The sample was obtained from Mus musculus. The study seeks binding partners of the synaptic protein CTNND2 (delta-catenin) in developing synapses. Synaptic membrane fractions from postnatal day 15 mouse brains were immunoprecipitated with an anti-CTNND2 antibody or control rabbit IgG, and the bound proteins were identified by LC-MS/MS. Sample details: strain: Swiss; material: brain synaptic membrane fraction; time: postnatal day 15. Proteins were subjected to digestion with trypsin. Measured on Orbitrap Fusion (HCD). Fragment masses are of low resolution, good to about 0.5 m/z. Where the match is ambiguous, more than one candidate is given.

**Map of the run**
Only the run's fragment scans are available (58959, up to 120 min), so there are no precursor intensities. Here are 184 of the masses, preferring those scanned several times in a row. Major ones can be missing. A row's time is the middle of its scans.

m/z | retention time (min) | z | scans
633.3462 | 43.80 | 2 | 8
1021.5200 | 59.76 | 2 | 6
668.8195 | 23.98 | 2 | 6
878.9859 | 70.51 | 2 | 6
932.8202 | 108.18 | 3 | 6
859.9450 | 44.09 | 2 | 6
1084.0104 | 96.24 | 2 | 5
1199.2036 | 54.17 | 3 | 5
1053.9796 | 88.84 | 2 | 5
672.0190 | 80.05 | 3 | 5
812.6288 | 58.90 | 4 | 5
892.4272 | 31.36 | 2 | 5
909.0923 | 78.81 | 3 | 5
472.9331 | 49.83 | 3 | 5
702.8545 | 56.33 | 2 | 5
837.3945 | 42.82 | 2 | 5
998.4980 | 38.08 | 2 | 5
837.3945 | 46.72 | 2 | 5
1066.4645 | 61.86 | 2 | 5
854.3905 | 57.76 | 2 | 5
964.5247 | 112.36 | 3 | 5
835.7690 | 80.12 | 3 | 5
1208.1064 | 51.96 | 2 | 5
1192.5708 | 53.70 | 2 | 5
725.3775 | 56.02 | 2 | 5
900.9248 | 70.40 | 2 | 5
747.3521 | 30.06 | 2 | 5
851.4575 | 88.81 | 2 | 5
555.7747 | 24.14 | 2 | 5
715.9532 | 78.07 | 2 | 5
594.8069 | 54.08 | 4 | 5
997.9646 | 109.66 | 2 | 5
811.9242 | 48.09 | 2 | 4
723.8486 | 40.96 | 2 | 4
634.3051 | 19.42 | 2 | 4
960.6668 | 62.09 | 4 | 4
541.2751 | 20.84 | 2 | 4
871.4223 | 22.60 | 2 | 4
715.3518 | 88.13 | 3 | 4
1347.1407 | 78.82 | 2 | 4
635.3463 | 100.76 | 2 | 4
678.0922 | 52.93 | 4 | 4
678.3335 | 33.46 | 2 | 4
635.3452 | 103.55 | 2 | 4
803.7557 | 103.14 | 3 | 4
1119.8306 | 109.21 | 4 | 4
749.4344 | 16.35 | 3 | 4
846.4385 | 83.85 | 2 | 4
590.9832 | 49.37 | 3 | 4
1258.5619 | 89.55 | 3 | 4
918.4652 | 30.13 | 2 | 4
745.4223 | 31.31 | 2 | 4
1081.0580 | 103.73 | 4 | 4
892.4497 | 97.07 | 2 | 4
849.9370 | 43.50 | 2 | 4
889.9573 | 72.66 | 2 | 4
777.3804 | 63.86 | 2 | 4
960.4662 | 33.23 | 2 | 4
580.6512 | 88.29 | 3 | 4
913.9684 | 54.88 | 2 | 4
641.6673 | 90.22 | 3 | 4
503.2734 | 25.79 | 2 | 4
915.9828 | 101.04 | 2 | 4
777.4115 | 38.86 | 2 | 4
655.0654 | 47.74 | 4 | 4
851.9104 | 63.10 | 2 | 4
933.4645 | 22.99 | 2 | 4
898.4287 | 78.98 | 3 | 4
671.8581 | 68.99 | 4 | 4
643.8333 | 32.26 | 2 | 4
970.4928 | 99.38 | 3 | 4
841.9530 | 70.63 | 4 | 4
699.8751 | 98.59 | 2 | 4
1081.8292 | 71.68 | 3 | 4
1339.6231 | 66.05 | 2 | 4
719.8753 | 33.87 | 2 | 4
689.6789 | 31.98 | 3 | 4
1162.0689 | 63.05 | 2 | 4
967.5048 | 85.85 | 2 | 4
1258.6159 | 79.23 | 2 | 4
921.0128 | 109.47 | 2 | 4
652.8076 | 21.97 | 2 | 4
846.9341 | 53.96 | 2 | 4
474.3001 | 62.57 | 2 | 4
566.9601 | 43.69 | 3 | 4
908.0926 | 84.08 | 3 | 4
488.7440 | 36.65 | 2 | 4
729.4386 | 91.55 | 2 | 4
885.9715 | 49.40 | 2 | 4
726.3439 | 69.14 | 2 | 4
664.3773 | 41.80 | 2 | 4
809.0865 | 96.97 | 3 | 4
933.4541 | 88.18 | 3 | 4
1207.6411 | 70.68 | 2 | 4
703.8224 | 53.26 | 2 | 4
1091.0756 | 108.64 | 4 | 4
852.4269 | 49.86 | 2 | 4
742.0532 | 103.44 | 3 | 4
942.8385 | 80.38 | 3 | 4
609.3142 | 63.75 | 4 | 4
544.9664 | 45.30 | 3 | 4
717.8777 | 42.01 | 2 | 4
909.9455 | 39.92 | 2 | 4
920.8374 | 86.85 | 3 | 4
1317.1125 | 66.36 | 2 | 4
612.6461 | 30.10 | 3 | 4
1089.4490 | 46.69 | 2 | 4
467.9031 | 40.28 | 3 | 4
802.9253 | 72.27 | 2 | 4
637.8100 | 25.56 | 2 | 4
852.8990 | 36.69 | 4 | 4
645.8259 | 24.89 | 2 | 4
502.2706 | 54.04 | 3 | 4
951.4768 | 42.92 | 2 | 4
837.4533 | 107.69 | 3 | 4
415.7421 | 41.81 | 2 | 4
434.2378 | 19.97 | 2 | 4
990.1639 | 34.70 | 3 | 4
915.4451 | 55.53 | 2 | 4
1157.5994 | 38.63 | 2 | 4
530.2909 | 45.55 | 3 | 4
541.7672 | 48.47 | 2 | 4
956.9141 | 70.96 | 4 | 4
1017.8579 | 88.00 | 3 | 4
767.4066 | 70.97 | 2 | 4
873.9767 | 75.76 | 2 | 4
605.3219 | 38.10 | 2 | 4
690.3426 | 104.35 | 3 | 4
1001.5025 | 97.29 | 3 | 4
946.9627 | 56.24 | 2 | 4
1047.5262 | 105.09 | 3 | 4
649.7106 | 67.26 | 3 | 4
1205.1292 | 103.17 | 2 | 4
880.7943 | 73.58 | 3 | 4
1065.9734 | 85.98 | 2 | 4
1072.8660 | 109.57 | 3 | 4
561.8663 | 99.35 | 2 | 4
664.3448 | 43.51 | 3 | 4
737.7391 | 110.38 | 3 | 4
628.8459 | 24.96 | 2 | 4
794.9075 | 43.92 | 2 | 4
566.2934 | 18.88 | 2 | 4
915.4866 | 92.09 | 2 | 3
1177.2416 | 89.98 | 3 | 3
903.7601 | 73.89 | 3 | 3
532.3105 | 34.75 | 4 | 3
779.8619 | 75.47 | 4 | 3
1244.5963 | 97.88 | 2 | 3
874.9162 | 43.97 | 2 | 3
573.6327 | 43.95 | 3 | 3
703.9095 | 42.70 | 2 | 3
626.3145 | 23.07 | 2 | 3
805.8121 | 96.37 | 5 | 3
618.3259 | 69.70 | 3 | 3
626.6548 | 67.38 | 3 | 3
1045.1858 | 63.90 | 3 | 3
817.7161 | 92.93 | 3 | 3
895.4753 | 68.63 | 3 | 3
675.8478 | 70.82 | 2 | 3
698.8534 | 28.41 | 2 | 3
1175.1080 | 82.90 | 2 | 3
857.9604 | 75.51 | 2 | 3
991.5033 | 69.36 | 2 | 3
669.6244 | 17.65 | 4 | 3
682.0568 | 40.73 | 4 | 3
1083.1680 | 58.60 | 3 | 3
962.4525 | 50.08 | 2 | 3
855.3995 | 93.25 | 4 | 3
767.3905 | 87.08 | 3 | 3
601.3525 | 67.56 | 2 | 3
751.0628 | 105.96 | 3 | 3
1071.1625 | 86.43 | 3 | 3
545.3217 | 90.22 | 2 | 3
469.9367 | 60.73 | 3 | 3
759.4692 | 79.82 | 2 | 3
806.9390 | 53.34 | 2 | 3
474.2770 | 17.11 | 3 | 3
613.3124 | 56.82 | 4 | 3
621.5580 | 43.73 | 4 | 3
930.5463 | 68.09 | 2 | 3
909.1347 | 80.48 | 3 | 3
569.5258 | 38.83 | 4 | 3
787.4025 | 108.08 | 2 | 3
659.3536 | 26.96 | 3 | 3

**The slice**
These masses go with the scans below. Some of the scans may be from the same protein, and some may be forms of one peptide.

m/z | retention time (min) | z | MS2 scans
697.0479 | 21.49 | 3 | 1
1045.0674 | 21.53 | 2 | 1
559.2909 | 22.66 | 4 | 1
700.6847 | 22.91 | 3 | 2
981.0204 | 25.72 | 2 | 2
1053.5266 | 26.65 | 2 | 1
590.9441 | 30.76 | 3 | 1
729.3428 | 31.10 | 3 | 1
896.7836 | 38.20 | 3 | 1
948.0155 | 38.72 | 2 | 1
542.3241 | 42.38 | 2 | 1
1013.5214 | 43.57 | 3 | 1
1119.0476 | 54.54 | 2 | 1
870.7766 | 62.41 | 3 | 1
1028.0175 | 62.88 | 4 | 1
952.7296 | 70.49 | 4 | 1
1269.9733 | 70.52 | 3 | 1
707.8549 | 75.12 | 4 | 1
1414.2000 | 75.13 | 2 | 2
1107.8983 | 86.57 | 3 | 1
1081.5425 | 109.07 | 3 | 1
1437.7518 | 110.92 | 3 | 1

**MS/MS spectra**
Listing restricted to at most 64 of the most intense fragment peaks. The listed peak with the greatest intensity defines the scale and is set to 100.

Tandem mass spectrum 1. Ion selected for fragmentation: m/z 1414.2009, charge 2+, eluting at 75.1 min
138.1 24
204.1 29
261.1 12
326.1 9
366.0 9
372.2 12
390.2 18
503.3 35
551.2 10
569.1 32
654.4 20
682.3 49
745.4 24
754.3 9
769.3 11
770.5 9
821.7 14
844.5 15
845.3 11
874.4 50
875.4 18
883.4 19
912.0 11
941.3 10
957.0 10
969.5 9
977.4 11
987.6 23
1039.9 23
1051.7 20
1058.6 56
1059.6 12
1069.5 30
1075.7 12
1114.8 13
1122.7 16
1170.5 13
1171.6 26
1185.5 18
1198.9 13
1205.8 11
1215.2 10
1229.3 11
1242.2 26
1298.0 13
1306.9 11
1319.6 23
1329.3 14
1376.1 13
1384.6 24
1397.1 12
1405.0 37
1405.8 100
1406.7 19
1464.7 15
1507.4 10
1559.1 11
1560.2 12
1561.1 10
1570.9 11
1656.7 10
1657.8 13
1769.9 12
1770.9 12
Identified fragments: 261.1 [y2]; 372.2 [y3-H2O]; 390.2 [y3]; 503.3 [y4]; 551.2 [b5-H2O]; 569.1 [b5]; 654.4 [a6]; 682.3 [b6]; 745.4 [y6]; 769.3 [b7]; 874.4 [y7]; 875.4 [y7 13C]; 883.4 [b8]; 987.6 [y8]; 1058.6 [y9]; 1059.6 [y9 13C]; 1069.5 [b10]; 1170.5 [b11]; 1171.6 [y10]; 1198.9 [y22 2+]; 1242.2 [y23 2+]; 1306.9 [y24 2+]; 1384.6 [y12]; 1405.0 [p-H2O 2+]; 1570.9 [y14]; 1656.7 [b16]; 1657.8 [y15]; 1769.9 [b17]; 1770.9 [b17 13C]
Likeliest peptide: SQESHISNSVTSGENVIAIELELENK (prob. 0.99)

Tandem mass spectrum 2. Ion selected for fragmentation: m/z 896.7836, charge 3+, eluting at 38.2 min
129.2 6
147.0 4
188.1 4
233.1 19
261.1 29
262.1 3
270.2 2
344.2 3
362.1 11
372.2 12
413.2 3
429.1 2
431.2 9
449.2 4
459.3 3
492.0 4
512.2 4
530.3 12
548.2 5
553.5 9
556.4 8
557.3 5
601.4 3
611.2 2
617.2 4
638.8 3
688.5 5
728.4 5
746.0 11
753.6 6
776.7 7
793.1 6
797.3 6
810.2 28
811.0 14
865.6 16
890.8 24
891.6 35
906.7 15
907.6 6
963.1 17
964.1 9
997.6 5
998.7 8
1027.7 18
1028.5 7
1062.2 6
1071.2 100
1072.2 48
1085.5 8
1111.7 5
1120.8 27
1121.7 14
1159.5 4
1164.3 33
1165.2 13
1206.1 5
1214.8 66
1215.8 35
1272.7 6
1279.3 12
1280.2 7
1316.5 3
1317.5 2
Identified fragments: 147.0 [y1]; 233.1 [a2]; 261.1 [b2]; 344.2 [b3-H2O]; 362.1 [b3]; 372.2 [y3]; 431.2 [b4-H2O]; 449.2 [b4]; 459.3 [y4]; 512.2 [y5-H2O]; 530.3 [y5]; 548.2 [b5]; 601.4 [y6]; 728.4 [y14 2+]; 793.1 [y15 2+]; 797.3 [y8]; 810.2 [y23 3+]; 890.8 [p-H2O 3+]; 906.7 [y17 2+]; 963.1 [y18 2+]; 1027.7 [y19 2+]; 1062.2 [y20-H2O 2+]; 1071.2 [y20 2+]; 1120.8 [y21 2+]; 1164.3 [y22 2+]; 1214.8 [y23 2+]; 1279.3 [y24 2+]; 1316.5 [b12-H2O]; 1317.5 [b12-H2O 13C]
Likeliest peptide: METSVSEIQVETKDEKGPVAASPQK (prob. 0.99)

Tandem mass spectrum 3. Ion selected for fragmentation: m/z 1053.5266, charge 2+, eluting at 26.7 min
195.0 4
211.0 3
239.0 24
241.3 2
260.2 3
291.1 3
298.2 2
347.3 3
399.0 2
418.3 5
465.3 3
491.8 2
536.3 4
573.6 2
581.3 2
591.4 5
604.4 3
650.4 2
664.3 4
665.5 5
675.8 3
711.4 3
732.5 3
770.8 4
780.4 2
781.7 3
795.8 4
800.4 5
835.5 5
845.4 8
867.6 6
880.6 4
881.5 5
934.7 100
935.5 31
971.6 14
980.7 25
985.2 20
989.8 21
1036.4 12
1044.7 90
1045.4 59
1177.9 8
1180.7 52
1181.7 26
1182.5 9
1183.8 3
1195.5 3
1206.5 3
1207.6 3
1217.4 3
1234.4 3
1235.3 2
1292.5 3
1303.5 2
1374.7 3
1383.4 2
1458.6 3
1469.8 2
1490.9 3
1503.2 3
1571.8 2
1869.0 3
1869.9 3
Identified fragments: 211.0 [a2]; 239.0 [b2]; 260.2 [y2]; 347.3 [y3]; 418.3 [y4]; 465.3 [b4]; 536.3 [b5]; 604.4 [y5]; 650.4 [b7]; 732.5 [y7]; 845.4 [b17 2+]; 934.7 [y19 2+]; 971.6 [b20-H2O 2+]; 980.7 [b20 2+]; 985.2 [y20 2+]; 1044.7 [p-H2O 2+]; 1045.4 [p-NH3 2+]; 1206.5 [b12]; 1303.5 [b13]; 1374.7 [b14]
Likeliest peptide: HTPEAGGSGQRQPAGAWASIK (prob. 0.99)

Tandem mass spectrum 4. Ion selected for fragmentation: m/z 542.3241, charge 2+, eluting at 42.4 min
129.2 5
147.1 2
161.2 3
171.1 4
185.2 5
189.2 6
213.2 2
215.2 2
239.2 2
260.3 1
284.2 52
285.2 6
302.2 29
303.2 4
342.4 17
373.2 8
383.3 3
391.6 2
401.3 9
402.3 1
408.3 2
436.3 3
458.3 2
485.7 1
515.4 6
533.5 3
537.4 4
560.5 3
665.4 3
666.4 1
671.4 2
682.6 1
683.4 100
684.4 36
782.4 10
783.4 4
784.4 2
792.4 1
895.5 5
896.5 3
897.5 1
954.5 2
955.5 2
Identified fragments: 129.2 [y1-H2O]; 147.1 [y1]; 161.2 [a2]; 171.1 [b2-H2O]; 189.2 [b2]; 284.2 [b3-H2O]; 302.2 [b3]; 342.4 [y7 2+]; 373.2 [a4]; 383.3 [b4-H2O]; 401.3 [b4]; 402.3 [b4 13C]; 458.3 [y4]; 515.4 [y5]; 533.5 [p-H2O 2+]; 665.4 [y7-H2O]; 683.4 [y7]; 684.4 [y7 13C]; 782.4 [y8]; 783.4 [y8 13C]; 895.5 [y9]; 896.5 [y9 13C]
Likeliest peptide: STLVPAGPITK (prob. 0.99)

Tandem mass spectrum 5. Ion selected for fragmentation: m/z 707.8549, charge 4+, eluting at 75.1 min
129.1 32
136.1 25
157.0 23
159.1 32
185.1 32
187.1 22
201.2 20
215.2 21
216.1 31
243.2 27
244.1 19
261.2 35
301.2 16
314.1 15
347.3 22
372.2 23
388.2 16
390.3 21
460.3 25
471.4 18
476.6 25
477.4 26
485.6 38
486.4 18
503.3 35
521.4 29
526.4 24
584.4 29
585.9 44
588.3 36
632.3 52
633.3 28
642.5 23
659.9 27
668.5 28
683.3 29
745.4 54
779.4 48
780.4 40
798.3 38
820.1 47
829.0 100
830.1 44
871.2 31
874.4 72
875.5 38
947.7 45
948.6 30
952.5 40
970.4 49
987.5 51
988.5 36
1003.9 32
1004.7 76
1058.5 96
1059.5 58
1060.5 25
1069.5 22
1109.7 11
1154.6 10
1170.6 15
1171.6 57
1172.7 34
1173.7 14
Identified fragments: 129.1 [y1-H2O]; 216.1 [b2]; 243.2 [y2-H2O]; 261.2 [y2]; 372.2 [y3-H2O]; 390.3 [y3]; 485.6 [b9 2+]; 503.3 [y4]; 585.9 [b11 2+]; 632.3 [y5]; 633.3 [y5 13C]; 745.4 [y6]; 779.4 [b15 2+]; 829.0 [b16 2+]; 874.4 [y7]; 875.5 [y7 13C]; 970.4 [b9]; 987.5 [y8]; 988.5 [y8 13C]; 1058.5 [y9]; 1059.5 [y9 13C]; 1069.5 [b10]; 1170.6 [b11]; 1171.6 [y10]; 1172.7 [y10 13C]
Likeliest peptide: SQESHISNSVTSGENVIAIELELENK selected as M+1 (prob. 0.98)

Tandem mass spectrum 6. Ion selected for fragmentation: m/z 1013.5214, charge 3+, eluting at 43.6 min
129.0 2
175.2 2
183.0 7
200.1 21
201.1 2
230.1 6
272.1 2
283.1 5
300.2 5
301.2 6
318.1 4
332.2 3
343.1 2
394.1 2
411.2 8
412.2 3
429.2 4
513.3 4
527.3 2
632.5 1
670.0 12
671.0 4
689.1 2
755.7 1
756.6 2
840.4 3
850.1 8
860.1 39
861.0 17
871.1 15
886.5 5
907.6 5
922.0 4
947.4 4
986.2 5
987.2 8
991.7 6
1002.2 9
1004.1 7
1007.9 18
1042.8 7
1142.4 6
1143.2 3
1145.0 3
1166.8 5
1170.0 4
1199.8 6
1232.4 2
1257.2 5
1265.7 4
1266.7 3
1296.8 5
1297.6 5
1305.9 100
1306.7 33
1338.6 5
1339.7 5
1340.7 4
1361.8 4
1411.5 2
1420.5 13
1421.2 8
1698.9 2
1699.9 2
Identified fragments: 183.0 [b2-NH3]; 200.1 [b2]; 283.1 [b3-H2O]; 301.2 [b3]; 332.2 [y3]; 411.2 [b4-H2O]; 840.4 [b17-H2O 2+]; 871.1 [y25 3+]; 886.5 [y17 2+]; 922.0 [y18 2+]; 947.4 [y27 3+]; 986.2 [y19 2+]; 1007.9 [p-H2O 3+]; 1042.8 [y20 2+]; 1142.4 [y22 2+]; 1199.8 [y23 2+]; 1257.2 [y24 2+]; 1305.9 [y25 2+]; 1306.7 [b13-H2O]; 1420.5 [y27 2+]
Likeliest peptide: AQTQPDDQAIQAGSTQGLQEGVLVRDGKK (prob. 0.99)

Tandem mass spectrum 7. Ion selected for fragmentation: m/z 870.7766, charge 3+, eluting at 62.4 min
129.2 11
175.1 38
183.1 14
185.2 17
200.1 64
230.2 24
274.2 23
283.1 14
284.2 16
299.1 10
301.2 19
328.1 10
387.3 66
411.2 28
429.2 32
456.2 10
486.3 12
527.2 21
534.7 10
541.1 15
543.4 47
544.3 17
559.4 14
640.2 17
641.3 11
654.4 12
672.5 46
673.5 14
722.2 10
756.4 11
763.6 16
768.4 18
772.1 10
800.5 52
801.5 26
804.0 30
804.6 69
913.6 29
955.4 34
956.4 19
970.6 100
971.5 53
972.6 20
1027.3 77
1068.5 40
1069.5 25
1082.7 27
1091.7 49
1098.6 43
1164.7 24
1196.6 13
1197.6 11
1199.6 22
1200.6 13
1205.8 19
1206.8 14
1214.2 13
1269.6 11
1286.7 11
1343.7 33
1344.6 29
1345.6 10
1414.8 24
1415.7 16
Compared with scan 6, this peptide measures about 428.23 Da lighter. The peaks in common include that scan's b2 and b3. Shifted by that mass, divided by the ion's charge: scan 6's y19 2+ to 772.1 (y15 2+ here), y25 2+ to 1091.7 (y21 2+ here).
Identified fragments: 175.1 [y1]; 183.1 [b2-NH3]; 200.1 [b2]; 274.2 [y2]; 283.1 [b3-H2O]; 284.2 [b3-NH3]; 301.2 [b3]; 387.3 [y3]; 411.2 [b4-H2O]; 429.2 [b4]; 486.3 [y4]; 543.4 [y5]; 544.3 [y5 13C]; 672.5 [y6]; 673.5 [y6 13C]; 756.4 [b7]; 772.1 [y15 2+]; 800.5 [y7]; 801.5 [y7 13C]; 913.6 [y8]; 955.4 [b9]; 956.4 [b9 13C]; 970.6 [y9]; 971.5 [y9 13C]; 1068.5 [b10]; 1069.5 [b10 13C]; 1082.7 [y21-H2O 2+]; 1091.7 [y21 2+]; 1098.6 [y10]; 1196.6 [b11]; 1197.6 [b11 13C]; 1199.6 [y11]; 1200.6 [y11 13C]; 1286.7 [y12]; 1343.7 [y13]; 1344.6 [y13 13C]; 1414.8 [y14]; 1415.7 [y14 13C]
Likeliest peptide: AQTQPDDQAIQAGSTQGLQEGVLVR (prob. 0.99)

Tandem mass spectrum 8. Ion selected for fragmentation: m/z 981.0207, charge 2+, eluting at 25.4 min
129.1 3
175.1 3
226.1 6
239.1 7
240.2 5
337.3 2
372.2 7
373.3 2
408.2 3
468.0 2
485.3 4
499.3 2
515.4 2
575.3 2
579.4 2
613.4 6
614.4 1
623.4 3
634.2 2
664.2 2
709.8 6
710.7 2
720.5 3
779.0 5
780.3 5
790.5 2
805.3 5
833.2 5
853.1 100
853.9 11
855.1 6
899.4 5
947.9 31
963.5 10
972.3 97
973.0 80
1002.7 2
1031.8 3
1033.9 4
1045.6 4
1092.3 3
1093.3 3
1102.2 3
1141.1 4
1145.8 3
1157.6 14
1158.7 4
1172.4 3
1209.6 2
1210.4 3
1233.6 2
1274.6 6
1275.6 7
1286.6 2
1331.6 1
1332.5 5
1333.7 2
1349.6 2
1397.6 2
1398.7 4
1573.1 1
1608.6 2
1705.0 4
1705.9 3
Identified fragments: 129.1 [y1-H2O]; 239.1 [b2-H2O]; 337.3 [b3-NH3]; 372.2 [y3]; 373.3 [y3 13C]; 485.3 [y4]; 613.4 [y6]; 614.4 [y6 13C]; 623.4 [a6]; 634.2 [b6-NH3]; 780.3 [b7]; 853.1 [y16 2+]; 972.3 [p-H2O 2+]; 973.0 [p-NH3 2+]; 1233.6 [b11]; 1331.6 [b12-NH3]; 1705.0 [y16]; 1705.9 [y16 13C]
Likeliest peptide: QKPPEAEVQPEDGALPKK (prob. 0.90)

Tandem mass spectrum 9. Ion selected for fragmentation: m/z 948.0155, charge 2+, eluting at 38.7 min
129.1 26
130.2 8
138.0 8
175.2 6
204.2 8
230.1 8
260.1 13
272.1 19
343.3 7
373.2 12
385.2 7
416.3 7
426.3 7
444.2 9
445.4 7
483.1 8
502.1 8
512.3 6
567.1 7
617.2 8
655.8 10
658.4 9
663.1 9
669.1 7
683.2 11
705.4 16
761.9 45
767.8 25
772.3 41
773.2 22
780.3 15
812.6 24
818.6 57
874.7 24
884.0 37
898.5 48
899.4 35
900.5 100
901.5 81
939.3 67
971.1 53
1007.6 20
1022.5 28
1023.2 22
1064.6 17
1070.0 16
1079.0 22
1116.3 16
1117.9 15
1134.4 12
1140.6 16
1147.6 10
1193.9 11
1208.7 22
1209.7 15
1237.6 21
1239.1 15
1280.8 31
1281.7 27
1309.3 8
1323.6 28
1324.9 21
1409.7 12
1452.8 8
Identified fragments: 129.1 [y1-H2O]; 260.1 [y2]; 272.1 [b3]; 343.3 [b4]; 373.2 [y3]; 416.3 [a5]; 426.3 [b5-H2O]; 444.2 [b5]; 658.4 [y6]; 669.1 [b7-H2O]; 705.4 [b14 2+]; 761.9 [b15 2+]; 812.6 [y15 2+]; 818.6 [b16 2+]; 939.3 [p-H2O 2+]; 1208.7 [y11]; 1209.7 [y11 13C]; 1237.6 [b12]; 1323.6 [y12]; 1409.7 [b14]
Likeliest peptide: TGLATKDGNLHEGDIILK (prob. 0.99)

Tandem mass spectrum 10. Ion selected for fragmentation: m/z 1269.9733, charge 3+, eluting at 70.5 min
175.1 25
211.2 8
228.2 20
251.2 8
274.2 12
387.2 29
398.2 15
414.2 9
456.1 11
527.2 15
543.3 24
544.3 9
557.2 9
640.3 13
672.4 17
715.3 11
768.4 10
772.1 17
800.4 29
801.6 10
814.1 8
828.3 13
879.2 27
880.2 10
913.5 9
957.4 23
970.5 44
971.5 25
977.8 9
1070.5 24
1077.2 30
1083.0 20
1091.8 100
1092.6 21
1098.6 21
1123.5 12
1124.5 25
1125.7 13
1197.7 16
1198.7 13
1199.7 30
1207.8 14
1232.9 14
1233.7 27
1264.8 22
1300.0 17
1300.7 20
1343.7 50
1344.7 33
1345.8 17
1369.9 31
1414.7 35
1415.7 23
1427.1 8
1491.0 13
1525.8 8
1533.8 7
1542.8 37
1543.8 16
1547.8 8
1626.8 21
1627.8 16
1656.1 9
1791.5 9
Relative to scan 7, this peptide measures about 1197.59 Da heavier. Shared peaks include that scan's y8, y9, y10, y11, y13, y14, y15 2+ and y21 2+. Moved by the same mass: scan 7's b4 to 1626.8 (b15 here).
Identified fragments: 175.1 [y1]; 211.2 [b2-NH3]; 228.2 [b2]; 274.2 [y2]; 387.2 [y3]; 414.2 [b4]; 543.3 [y5]; 544.3 [y5 13C]; 672.4 [y6]; 715.3 [b7]; 772.1 [y15 2+]; 800.4 [y7]; 801.6 [y7 13C]; 814.1 [b15 2+]; 828.3 [b8]; 913.5 [y8]; 957.4 [b9]; 970.5 [y9]; 971.5 [y9 13C]; 977.8 [b18 2+]; 1070.5 [b10]; 1077.2 [b20 2+]; 1083.0 [y21-NH3 2+ or y21-H2O 2+]; 1091.8 [y21 2+]; 1098.6 [y10]; 1124.5 [b21-H2O 2+]; 1197.7 [b22 2+]; 1199.7 [y11]; 1343.7 [y13]; 1344.7 [y13 13C]; 1369.9 [y26 2+]; 1414.7 [y14]; 1415.7 [y14 13C]; 1491.0 [y28 2+]; 1525.8 [y15-NH3]; 1542.8 [y15]; 1543.8 [y15 13C]; 1626.8 [b15]; 1627.8 [b15 13C]
Likeliest peptide: VQGEADDLEIKAQTQPDDQAIQAGSTQGLQEGVLVR (prob. 0.99)

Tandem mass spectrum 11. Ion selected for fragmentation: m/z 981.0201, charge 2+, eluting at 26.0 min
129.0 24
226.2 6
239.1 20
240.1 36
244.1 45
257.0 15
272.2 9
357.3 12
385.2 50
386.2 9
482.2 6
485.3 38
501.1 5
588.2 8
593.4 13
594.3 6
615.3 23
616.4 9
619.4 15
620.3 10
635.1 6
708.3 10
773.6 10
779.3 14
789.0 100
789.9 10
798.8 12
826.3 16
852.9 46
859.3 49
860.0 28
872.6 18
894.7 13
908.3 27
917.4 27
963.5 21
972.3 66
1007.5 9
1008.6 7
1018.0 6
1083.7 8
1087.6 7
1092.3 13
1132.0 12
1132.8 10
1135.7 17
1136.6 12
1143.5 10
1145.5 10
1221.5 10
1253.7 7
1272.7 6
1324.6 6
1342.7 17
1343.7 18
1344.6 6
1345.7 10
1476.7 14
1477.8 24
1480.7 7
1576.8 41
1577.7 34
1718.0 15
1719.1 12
Identified fragments: 129.0 [y1-H2O]; 226.2 [y2-H2O]; 239.1 [b2-H2O]; 240.1 [b2-NH3]; 244.1 [y2]; 257.0 [b2]; 357.3 [y3 or a3]; 385.2 [b3]; 386.2 [b3 13C]; 482.2 [b4]; 485.3 [y5]; 708.3 [b6]; 779.3 [b7]; 789.0 [y15 2+]; 826.3 [y8]; 852.9 [y16 2+]; 859.3 [b16 2+]; 917.4 [y17 2+]; 972.3 [p-H2O 2+]; 1007.5 [b9]; 1008.6 [b9 13C]; 1135.7 [b10]; 1136.6 [b10 13C]; 1253.7 [y12]; 1343.7 [b12-H2O]; 1476.7 [b13]; 1576.8 [y15]; 1577.7 [y15 13C]; 1718.0 [b16]; 1719.1 [b16 13C]
Likeliest peptide: KQKPPEAEVQPEDGALPK (prob. 0.99)

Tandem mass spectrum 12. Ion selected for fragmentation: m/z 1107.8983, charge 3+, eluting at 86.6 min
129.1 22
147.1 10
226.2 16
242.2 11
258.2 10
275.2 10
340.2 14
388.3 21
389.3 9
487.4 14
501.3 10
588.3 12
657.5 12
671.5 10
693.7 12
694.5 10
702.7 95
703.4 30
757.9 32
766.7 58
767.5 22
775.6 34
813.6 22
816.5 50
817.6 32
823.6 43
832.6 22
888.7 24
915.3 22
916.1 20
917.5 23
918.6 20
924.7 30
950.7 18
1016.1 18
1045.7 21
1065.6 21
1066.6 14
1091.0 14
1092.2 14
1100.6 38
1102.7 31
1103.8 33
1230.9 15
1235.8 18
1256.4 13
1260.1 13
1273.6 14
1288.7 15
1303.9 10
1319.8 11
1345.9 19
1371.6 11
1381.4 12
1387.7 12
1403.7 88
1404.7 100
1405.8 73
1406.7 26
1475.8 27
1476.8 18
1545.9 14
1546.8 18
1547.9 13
Identified fragments: 129.1 [y1-H2O]; 147.1 [y1]; 258.2 [b2]; 275.2 [y2]; 388.3 [y3]; 501.3 [y4]; 657.5 [b6]; 702.7 [y12 2+]; 775.6 [b15 2+]; 816.5 [y7]; 817.6 [y7 13C]; 823.6 [b16-H2O 2+]; 832.6 [b16 2+]; 917.5 [y8]; 924.7 [b18 2+]; 1016.1 [y19 2+]; 1273.6 [b12-H2O or y24-H2O 2+]; 1288.7 [y11-H2O]; 1345.9 [b26 2+]; 1403.7 [y12]; 1545.9 [y14]
Likeliest peptide: KEQGTLTGMN[Deamidated]ETSATLIAAPQNFTPSMILQK (prob. 0.40) or KEQGTLTGMNETSATLIAAPQN[Deamidated]FTPSMILQK (prob. 0.25) or KEQGTLTGMNETSATLIAAPQ[Deamidated]NFTPSMILQK (prob. 0.10) or KEQGTLTGMNETSATLIAAPQNFTPSMILQK selected as M+1 (prob. 0.10)

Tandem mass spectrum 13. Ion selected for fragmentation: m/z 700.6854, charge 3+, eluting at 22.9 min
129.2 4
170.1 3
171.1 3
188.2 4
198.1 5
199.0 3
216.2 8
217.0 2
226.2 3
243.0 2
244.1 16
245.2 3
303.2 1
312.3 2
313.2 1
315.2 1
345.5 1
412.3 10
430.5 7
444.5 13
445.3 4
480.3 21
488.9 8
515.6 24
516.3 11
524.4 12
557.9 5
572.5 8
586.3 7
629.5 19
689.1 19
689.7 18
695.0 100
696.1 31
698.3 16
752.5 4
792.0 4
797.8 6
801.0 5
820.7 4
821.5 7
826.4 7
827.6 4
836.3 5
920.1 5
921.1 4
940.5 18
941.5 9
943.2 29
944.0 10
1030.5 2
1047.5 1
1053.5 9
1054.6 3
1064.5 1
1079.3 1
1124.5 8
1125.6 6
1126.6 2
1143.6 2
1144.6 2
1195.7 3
Identified fragments: 188.2 [a2]; 198.1 [b2-H2O]; 216.2 [b2]; 226.2 [y2-H2O]; 244.1 [y2]; 315.2 [y3]; 412.3 [y4]; 488.9 [b9 2+]; 524.4 [b10 2+]; 695.0 [p-H2O 3+]; 698.3 [y7]; 752.5 [y15 2+]; 826.4 [y8]; 827.6 [y8 13C]; 920.1 [b18-H2O 2+]; 940.5 [y9]; 941.5 [y9 13C]; 943.2 [y18 2+]; 1030.5 [b10-NH3]; 1047.5 [b10]; 1053.5 [y10]; 1054.6 [y10 13C]; 1124.5 [y11]; 1125.6 [y11 13C]; 1143.6 [b11-NH3]; 1144.6 [b11-NH3 13C]; 1195.7 [y12]
Likeliest peptide: QSPFHGNHAAINQSQAPAPK (prob. 0.99)

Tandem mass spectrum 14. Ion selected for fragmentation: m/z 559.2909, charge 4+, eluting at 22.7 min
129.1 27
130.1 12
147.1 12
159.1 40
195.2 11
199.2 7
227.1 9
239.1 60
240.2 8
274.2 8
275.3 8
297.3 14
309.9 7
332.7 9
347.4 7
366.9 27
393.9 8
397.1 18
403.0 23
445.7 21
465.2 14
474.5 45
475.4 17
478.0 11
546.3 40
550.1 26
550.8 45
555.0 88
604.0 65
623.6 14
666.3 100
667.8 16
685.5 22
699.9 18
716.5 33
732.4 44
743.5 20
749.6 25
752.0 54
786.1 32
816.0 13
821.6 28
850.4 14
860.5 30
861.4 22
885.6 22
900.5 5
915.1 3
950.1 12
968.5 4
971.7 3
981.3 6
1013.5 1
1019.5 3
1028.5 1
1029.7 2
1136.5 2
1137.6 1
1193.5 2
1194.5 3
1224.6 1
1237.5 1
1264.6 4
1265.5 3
Identified fragments: nothing assigned
Likeliest peptide: no confident match

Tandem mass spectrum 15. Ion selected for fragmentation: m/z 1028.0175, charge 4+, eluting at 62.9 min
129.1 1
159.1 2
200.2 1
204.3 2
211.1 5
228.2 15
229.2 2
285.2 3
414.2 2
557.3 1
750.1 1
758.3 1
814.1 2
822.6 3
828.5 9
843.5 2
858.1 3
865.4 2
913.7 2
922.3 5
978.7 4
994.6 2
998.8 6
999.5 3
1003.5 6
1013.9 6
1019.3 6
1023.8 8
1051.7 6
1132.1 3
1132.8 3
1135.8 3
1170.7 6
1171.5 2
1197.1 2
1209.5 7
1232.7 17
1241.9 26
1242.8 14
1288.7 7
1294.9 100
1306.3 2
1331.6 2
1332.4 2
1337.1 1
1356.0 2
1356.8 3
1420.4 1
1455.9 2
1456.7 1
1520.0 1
Identified fragments: 204.3 [y2]; 211.1 [b2-NH3]; 228.2 [b2]; 285.2 [b3]; 414.2 [b4]; 814.1 [b15 2+]; 828.5 [b8]; 843.5 [y8]; 858.1 [y17 2+]; 922.3 [y18 2+]; 978.7 [y19 2+]; 1132.1 [y32 3+]; 1135.8 [y22 2+]; 1232.7 [y35 3+ or y24-H2O 2+]; 1241.9 [y24 2+]; 1455.9 [y28 2+]
Likeliest peptide: VQGEADDLEIKAQTQPDDQAIQAGSTQGLQEGVLVRDGK selected as M+1 (prob. 0.98)

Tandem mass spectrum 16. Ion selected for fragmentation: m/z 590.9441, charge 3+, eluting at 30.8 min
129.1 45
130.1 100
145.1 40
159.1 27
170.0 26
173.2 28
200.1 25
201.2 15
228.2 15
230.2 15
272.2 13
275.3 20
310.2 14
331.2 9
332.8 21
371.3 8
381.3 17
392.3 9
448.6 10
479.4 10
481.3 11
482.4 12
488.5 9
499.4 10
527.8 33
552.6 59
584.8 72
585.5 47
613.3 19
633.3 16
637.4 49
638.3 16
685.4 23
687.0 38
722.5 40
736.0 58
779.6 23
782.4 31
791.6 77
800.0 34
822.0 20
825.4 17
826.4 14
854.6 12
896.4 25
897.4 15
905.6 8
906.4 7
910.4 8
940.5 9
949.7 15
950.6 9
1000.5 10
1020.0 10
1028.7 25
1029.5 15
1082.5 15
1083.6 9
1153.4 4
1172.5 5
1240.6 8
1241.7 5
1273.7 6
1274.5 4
Identified fragments: 129.1 [y1-H2O]; 145.1 [a2]; 159.1 [W immonium]; 173.2 [b2]; 275.3 [y2]; 448.6 [y7 2+]; 685.4 [y11 2+]; 736.0 [y12 2+]; 800.0 [y13 2+]; 825.4 [y6]; 896.4 [y7]; 897.4 [y7 13C]; 1082.5 [y8]; 1083.6 [y8 13C]; 1153.4 [y9]; 1240.6 [y10]; 1241.7 [y10 13C]
Likeliest peptide: ATQTESAWAEEYEKK (prob. 0.99)

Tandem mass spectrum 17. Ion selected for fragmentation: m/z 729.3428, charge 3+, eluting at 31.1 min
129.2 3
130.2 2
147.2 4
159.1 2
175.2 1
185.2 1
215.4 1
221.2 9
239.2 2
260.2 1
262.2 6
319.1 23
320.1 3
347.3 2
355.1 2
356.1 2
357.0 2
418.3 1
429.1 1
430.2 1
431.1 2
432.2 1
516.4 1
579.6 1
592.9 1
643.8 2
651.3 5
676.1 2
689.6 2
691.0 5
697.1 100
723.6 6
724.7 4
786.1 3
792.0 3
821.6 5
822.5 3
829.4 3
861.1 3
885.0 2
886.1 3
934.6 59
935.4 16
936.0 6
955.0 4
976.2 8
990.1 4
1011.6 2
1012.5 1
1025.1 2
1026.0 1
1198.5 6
Against scan 3, this peptide measures about 79.97 Da heavier. Recurring here: that scan's y3 and y19 2+. Shifted by that mass, divided by the ion's charge: scan 3's b2 to 319.1, b17 2+ to 885.0.
Identified fragments: 129.2 [y1-H2O]; 147.2 [y1]; 221.2 [b2-H3PO4]; 319.1 [b2]; 347.3 [y3]; 697.1 [p-H3PO4 3+]; 723.6 [p-H2O 3+]; 786.1 [y16 2+]; 792.0 [b16 2+]; 821.6 [y17 2+]; 885.0 [b17 2+]; 886.1 [y18 2+]; 934.6 [y19 2+]; 955.0 [b19-H2O 2+]; 976.2 [y20-H3PO4 2+]
Likeliest peptide: HT[Phospho]PEAGGSGQRQPAGAWASIK (prob. 0.98)

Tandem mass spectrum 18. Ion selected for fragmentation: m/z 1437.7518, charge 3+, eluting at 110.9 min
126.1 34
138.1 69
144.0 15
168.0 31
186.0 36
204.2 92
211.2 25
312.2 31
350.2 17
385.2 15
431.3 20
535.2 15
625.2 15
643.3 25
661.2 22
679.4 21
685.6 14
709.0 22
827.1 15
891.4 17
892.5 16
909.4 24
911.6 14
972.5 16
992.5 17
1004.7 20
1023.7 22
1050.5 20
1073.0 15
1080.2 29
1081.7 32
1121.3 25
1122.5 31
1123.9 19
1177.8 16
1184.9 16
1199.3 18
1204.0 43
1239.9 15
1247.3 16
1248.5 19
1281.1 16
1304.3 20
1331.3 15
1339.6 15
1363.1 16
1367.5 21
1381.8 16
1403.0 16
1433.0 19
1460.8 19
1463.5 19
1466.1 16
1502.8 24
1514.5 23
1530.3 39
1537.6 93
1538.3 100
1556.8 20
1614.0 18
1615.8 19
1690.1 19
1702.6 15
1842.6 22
Identified fragments: nothing assigned
Likeliest peptide: unknown

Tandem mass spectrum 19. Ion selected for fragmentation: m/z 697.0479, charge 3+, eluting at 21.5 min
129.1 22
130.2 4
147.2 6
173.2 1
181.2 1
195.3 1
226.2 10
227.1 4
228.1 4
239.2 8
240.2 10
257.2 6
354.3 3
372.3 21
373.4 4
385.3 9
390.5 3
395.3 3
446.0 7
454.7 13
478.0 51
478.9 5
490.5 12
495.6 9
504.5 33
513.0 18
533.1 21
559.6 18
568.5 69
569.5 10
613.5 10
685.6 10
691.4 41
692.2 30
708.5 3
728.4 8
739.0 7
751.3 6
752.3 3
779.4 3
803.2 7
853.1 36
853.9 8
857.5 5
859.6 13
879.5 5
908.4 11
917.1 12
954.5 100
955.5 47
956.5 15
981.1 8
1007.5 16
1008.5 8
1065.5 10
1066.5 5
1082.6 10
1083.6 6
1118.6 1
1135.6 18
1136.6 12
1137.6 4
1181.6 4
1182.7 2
Against scan 8, the neutral mass is about 128.10 Da heavier. Shared peaks include scan 8's y3, y6 and y16 2+.
Identified fragments: 129.1 [b2 2+ or y1-H2O]; 147.2 [y1]; 239.2 [b2-H2O]; 240.2 [b2-NH3]; 372.3 [y3]; 373.4 [y3 13C]; 385.3 [b3]; 454.7 [b8 2+ or b12 3+]; 478.0 [y9 2+]; 504.5 [b9 2+ or y14 3+]; 568.5 [b10 2+]; 613.5 [y6]; 708.5 [b6]; 728.4 [y7]; 739.0 [b13 2+]; 779.4 [b7]; 803.2 [b15 2+]; 853.1 [y16 2+]; 857.5 [y8]; 859.6 [b16 2+]; 908.4 [b8 or b17 2+]; 917.1 [y17 2+]; 954.5 [y9]; 955.5 [y9 13C]; 981.1 [y18 2+]; 1007.5 [b9]; 1008.5 [b9 13C]; 1065.5 [y10-NH3]; 1066.5 [y10-NH3 13C]; 1082.6 [y10]; 1083.6 [y10 13C]; 1135.6 [b10]; 1136.6 [b10 13C]; 1181.6 [y11]; 1182.7 [y11 13C]
Likeliest peptide: KQKPPEAEVQPEDGALPKK (prob. 0.99)

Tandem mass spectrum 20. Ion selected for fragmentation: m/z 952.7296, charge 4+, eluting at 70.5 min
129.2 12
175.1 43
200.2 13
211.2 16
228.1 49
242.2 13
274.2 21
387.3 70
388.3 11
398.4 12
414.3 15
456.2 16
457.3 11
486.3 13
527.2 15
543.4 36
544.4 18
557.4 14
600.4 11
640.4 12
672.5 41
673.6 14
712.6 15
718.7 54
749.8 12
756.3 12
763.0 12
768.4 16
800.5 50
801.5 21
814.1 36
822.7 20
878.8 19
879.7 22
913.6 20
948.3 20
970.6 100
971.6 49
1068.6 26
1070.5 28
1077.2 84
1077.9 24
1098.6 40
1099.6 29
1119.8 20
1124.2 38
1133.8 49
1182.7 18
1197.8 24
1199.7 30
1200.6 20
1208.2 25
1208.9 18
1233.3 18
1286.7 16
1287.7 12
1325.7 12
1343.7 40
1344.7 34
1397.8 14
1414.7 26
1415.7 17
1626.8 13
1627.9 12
Same neutral mass as scan 10, in a different charge state and at about the same time. The peaks in common include scan 10's y6, y7, y8, y9, y10, y11, y13 and y14.
Identified fragments: 175.1 [y1]; 200.2 [a2]; 211.2 [b2-NH3]; 228.1 [b2]; 274.2 [y2]; 387.3 [y3]; 388.3 [y3 13C]; 414.3 [b4]; 486.3 [y4]; 543.4 [y5]; 672.5 [y6]; 673.6 [y6 13C]; 800.5 [y7]; 801.5 [y7 13C]; 814.1 [b15 2+]; 913.6 [y8]; 948.3 [p-H2O 4+]; 970.6 [y9]; 971.6 [y9 13C]; 1070.5 [b10]; 1077.2 [b20 2+]; 1098.6 [y10]; 1099.6 [y10 13C]; 1133.8 [b21 2+]; 1182.7 [y11-NH3]; 1197.8 [b22 2+]; 1199.7 [y11]; 1200.6 [y11 13C]; 1233.3 [b23 2+]; 1286.7 [y12]; 1287.7 [y12 13C]; 1325.7 [y13-H2O]; 1343.7 [y13]; 1344.7 [y13 13C]; 1397.8 [b13 or y14-NH3]; 1414.7 [y14]; 1415.7 [y14 13C]; 1626.8 [b15]; 1627.9 [b15 13C]
Likeliest peptide: VQGEADDLEIKAQTQPDDQAIQAGSTQGLQEGVLVR (prob. 0.99)

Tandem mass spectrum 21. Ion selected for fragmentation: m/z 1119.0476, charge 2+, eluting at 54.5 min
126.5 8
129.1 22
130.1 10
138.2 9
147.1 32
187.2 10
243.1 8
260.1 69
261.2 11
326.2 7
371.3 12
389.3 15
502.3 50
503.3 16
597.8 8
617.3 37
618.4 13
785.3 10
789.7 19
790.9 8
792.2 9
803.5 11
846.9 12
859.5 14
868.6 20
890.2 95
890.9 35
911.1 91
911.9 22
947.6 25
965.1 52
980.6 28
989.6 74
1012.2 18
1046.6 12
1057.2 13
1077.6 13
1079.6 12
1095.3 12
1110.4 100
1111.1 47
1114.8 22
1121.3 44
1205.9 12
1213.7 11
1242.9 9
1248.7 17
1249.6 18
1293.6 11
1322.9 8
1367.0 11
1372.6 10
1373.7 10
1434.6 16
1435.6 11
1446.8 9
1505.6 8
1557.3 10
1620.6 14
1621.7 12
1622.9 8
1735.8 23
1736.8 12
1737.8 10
Identified fragments: 129.1 [y1-H2O]; 147.1 [y1]; 187.2 [a2]; 243.1 [y2-NH3]; 260.1 [y2]; 326.2 [b3-H2O]; 371.3 [y3-H2O]; 389.3 [y3]; 502.3 [y4]; 503.3 [y4 13C]; 617.3 [y5]; 618.4 [y5 13C]; 785.3 [y7-H2O]; 803.5 [y7]; 868.6 [b16 2+]; 890.2 [y16 2+]; 947.6 [y17 2+]; 989.6 [y9 or b18 2+]; 1012.2 [y18 2+]; 1110.4 [p-H2O 2+]; 1248.7 [b11]; 1372.6 [y12]; 1373.7 [y12 13C]; 1434.6 [b13]; 1435.6 [b13 13C]; 1505.6 [b14]; 1620.6 [b15]; 1621.7 [b15 13C]; 1735.8 [b16]; 1736.8 [b16 13C]
Likeliest peptide: LTEDSGYVRVQGEADDLEIK (prob. 0.99)

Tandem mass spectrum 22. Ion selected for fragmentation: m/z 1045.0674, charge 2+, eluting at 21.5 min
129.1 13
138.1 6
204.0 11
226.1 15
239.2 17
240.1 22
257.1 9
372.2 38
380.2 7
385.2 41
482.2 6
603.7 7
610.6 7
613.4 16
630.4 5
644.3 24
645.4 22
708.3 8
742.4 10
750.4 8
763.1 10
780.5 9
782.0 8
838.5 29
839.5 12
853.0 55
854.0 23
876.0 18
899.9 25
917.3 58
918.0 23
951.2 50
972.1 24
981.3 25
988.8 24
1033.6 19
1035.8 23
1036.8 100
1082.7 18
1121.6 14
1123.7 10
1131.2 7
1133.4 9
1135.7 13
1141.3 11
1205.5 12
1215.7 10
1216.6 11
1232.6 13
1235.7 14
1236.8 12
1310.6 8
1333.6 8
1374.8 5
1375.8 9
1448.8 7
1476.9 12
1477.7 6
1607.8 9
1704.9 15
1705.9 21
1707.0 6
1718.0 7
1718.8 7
The same neutral mass as scan 19, at another charge and at about the same time. Recurring here: that scan's b6, b10, y3, y6, y10, y16 2+, y17 2+ and y18 2+.
Identified fragments: 129.1 [y1-H2O]; 239.2 [b2-H2O]; 240.1 [b2-NH3]; 257.1 [b2]; 372.2 [y3]; 385.2 [b3]; 482.2 [b4]; 613.4 [y6]; 708.3 [b6]; 853.0 [y16 2+]; 917.3 [y17 2+]; 972.1 [b18 2+ or y18-H2O 2+]; 981.3 [y18 2+]; 1082.7 [y10]; 1135.7 [b10]; 1215.7 [b11-NH3]; 1232.6 [b11]; 1310.6 [y12]; 1448.8 [a13]; 1607.8 [y15]; 1704.9 [y16]; 1718.0 [b16]; 1718.8 [b16 13C]
Likeliest peptide: KQKPPEAEVQPEDGALPKK (prob. 0.99)

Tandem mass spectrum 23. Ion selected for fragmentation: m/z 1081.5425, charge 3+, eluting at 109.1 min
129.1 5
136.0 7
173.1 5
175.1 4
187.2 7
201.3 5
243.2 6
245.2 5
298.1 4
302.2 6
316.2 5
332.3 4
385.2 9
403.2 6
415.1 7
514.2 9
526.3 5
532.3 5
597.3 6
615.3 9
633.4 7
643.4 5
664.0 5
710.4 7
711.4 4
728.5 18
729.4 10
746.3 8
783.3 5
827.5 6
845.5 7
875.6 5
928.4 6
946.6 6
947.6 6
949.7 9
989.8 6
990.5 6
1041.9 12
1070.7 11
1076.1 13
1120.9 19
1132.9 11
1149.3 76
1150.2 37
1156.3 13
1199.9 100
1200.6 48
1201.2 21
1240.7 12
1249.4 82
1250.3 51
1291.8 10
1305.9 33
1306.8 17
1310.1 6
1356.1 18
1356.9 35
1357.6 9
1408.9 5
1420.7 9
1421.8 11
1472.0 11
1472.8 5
Identified fragments: 136.0 [Y immonium]; 302.2 [b3]; 385.2 [b4-H2O]; 403.2 [b4]; 415.1 [y6 2+]; 514.2 [b5-H2O]; 532.3 [b5]; 615.3 [b6-H2O]; 633.4 [b6]; 710.4 [y5-H2O]; 728.5 [y5]; 729.4 [y5 13C]; 746.3 [b7]; 845.5 [b8]; 928.4 [b9-H2O]; 946.6 [b9]; 949.7 [y16 2+ or b18-H2O 2+]; 1120.9 [y19 2+]; 1149.3 [y20 2+]; 1199.9 [y21 2+]; 1249.4 [y22 2+]; 1305.9 [y23 2+]; 1356.1 [y24 2+]; 1420.7 [y25 2+]
Likeliest peptide: SDVTETLVTGTQLSQLIEGLDRGTEYNFR (prob. 0.90)

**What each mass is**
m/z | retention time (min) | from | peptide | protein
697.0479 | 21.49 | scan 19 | KQKPPEAEVQPEDGALPKK | Akap5
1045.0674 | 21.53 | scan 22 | KQKPPEAEVQPEDGALPKK | Akap5
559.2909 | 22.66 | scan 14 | no label | -
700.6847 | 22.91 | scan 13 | QSPFHGNHAAINQSQAPAPK | Fam117b
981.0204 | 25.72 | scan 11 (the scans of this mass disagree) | KQKPPEAEVQPEDGALPK | Akap5
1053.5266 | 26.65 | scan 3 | HTPEAGGSGQRQPAGAWASIK | Akap5
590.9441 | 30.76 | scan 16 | ATQTESAWAEEYEKK | Fam117b
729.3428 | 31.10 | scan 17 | HT[Phospho]PEAGGSGQRQPAGAWASIK | Akap5
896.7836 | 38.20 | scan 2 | METSVSEIQVETKDEKGPVAASPQK | Akap5
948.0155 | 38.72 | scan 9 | TGLATKDGNLHEGDIILK | Tjp2
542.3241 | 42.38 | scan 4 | STLVPAGPITK | Fam117b
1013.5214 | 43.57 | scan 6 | AQTQPDDQAIQAGSTQGLQEGVLVRDGKK | Akap5
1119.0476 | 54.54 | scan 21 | LTEDSGYVRVQGEADDLEIK | Akap5
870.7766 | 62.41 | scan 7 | AQTQPDDQAIQAGSTQGLQEGVLVR | Akap5
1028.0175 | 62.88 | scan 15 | VQGEADDLEIKAQTQPDDQAIQAGSTQGLQEGVLVRDGK selected as M+1 | Akap5
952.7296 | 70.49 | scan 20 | VQGEADDLEIKAQTQPDDQAIQAGSTQGLQEGVLVR | Akap5
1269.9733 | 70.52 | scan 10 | VQGEADDLEIKAQTQPDDQAIQAGSTQGLQEGVLVR | Akap5
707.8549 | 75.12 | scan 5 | SQESHISNSVTSGENVIAIELELENK selected as M+1 | Akap5
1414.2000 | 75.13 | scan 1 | SQESHISNSVTSGENVIAIELELENK | Akap5
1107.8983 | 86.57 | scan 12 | KEQGTLTGMN[Deamidated]ETSATLIAAPQNFTPSMILQK (only a guess) | Ap3b1, if the peptide is right
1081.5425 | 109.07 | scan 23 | SDVTETLVTGTQLSQLIEGLDRGTEYNFR | Neo1
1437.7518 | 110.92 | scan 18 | no label | -

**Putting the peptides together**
- Scans 1, 2, 3, 5, 6, 7, 8, 10, 11, 15, 17, 19, 20, 21 and 22: 11 peptides of A-kinase anchor protein 5 (Akap5, D3YVF0). These scans cover residues 1-25, 61-81, 95-113 and 138-212 of its 745 residues.
- Scans 4, 13 and 16: 3 peptides of Protein FAM117B (Fam117b, Q3U3E2). These scans cover residues 245-259 and 301-331 of its 584 residues.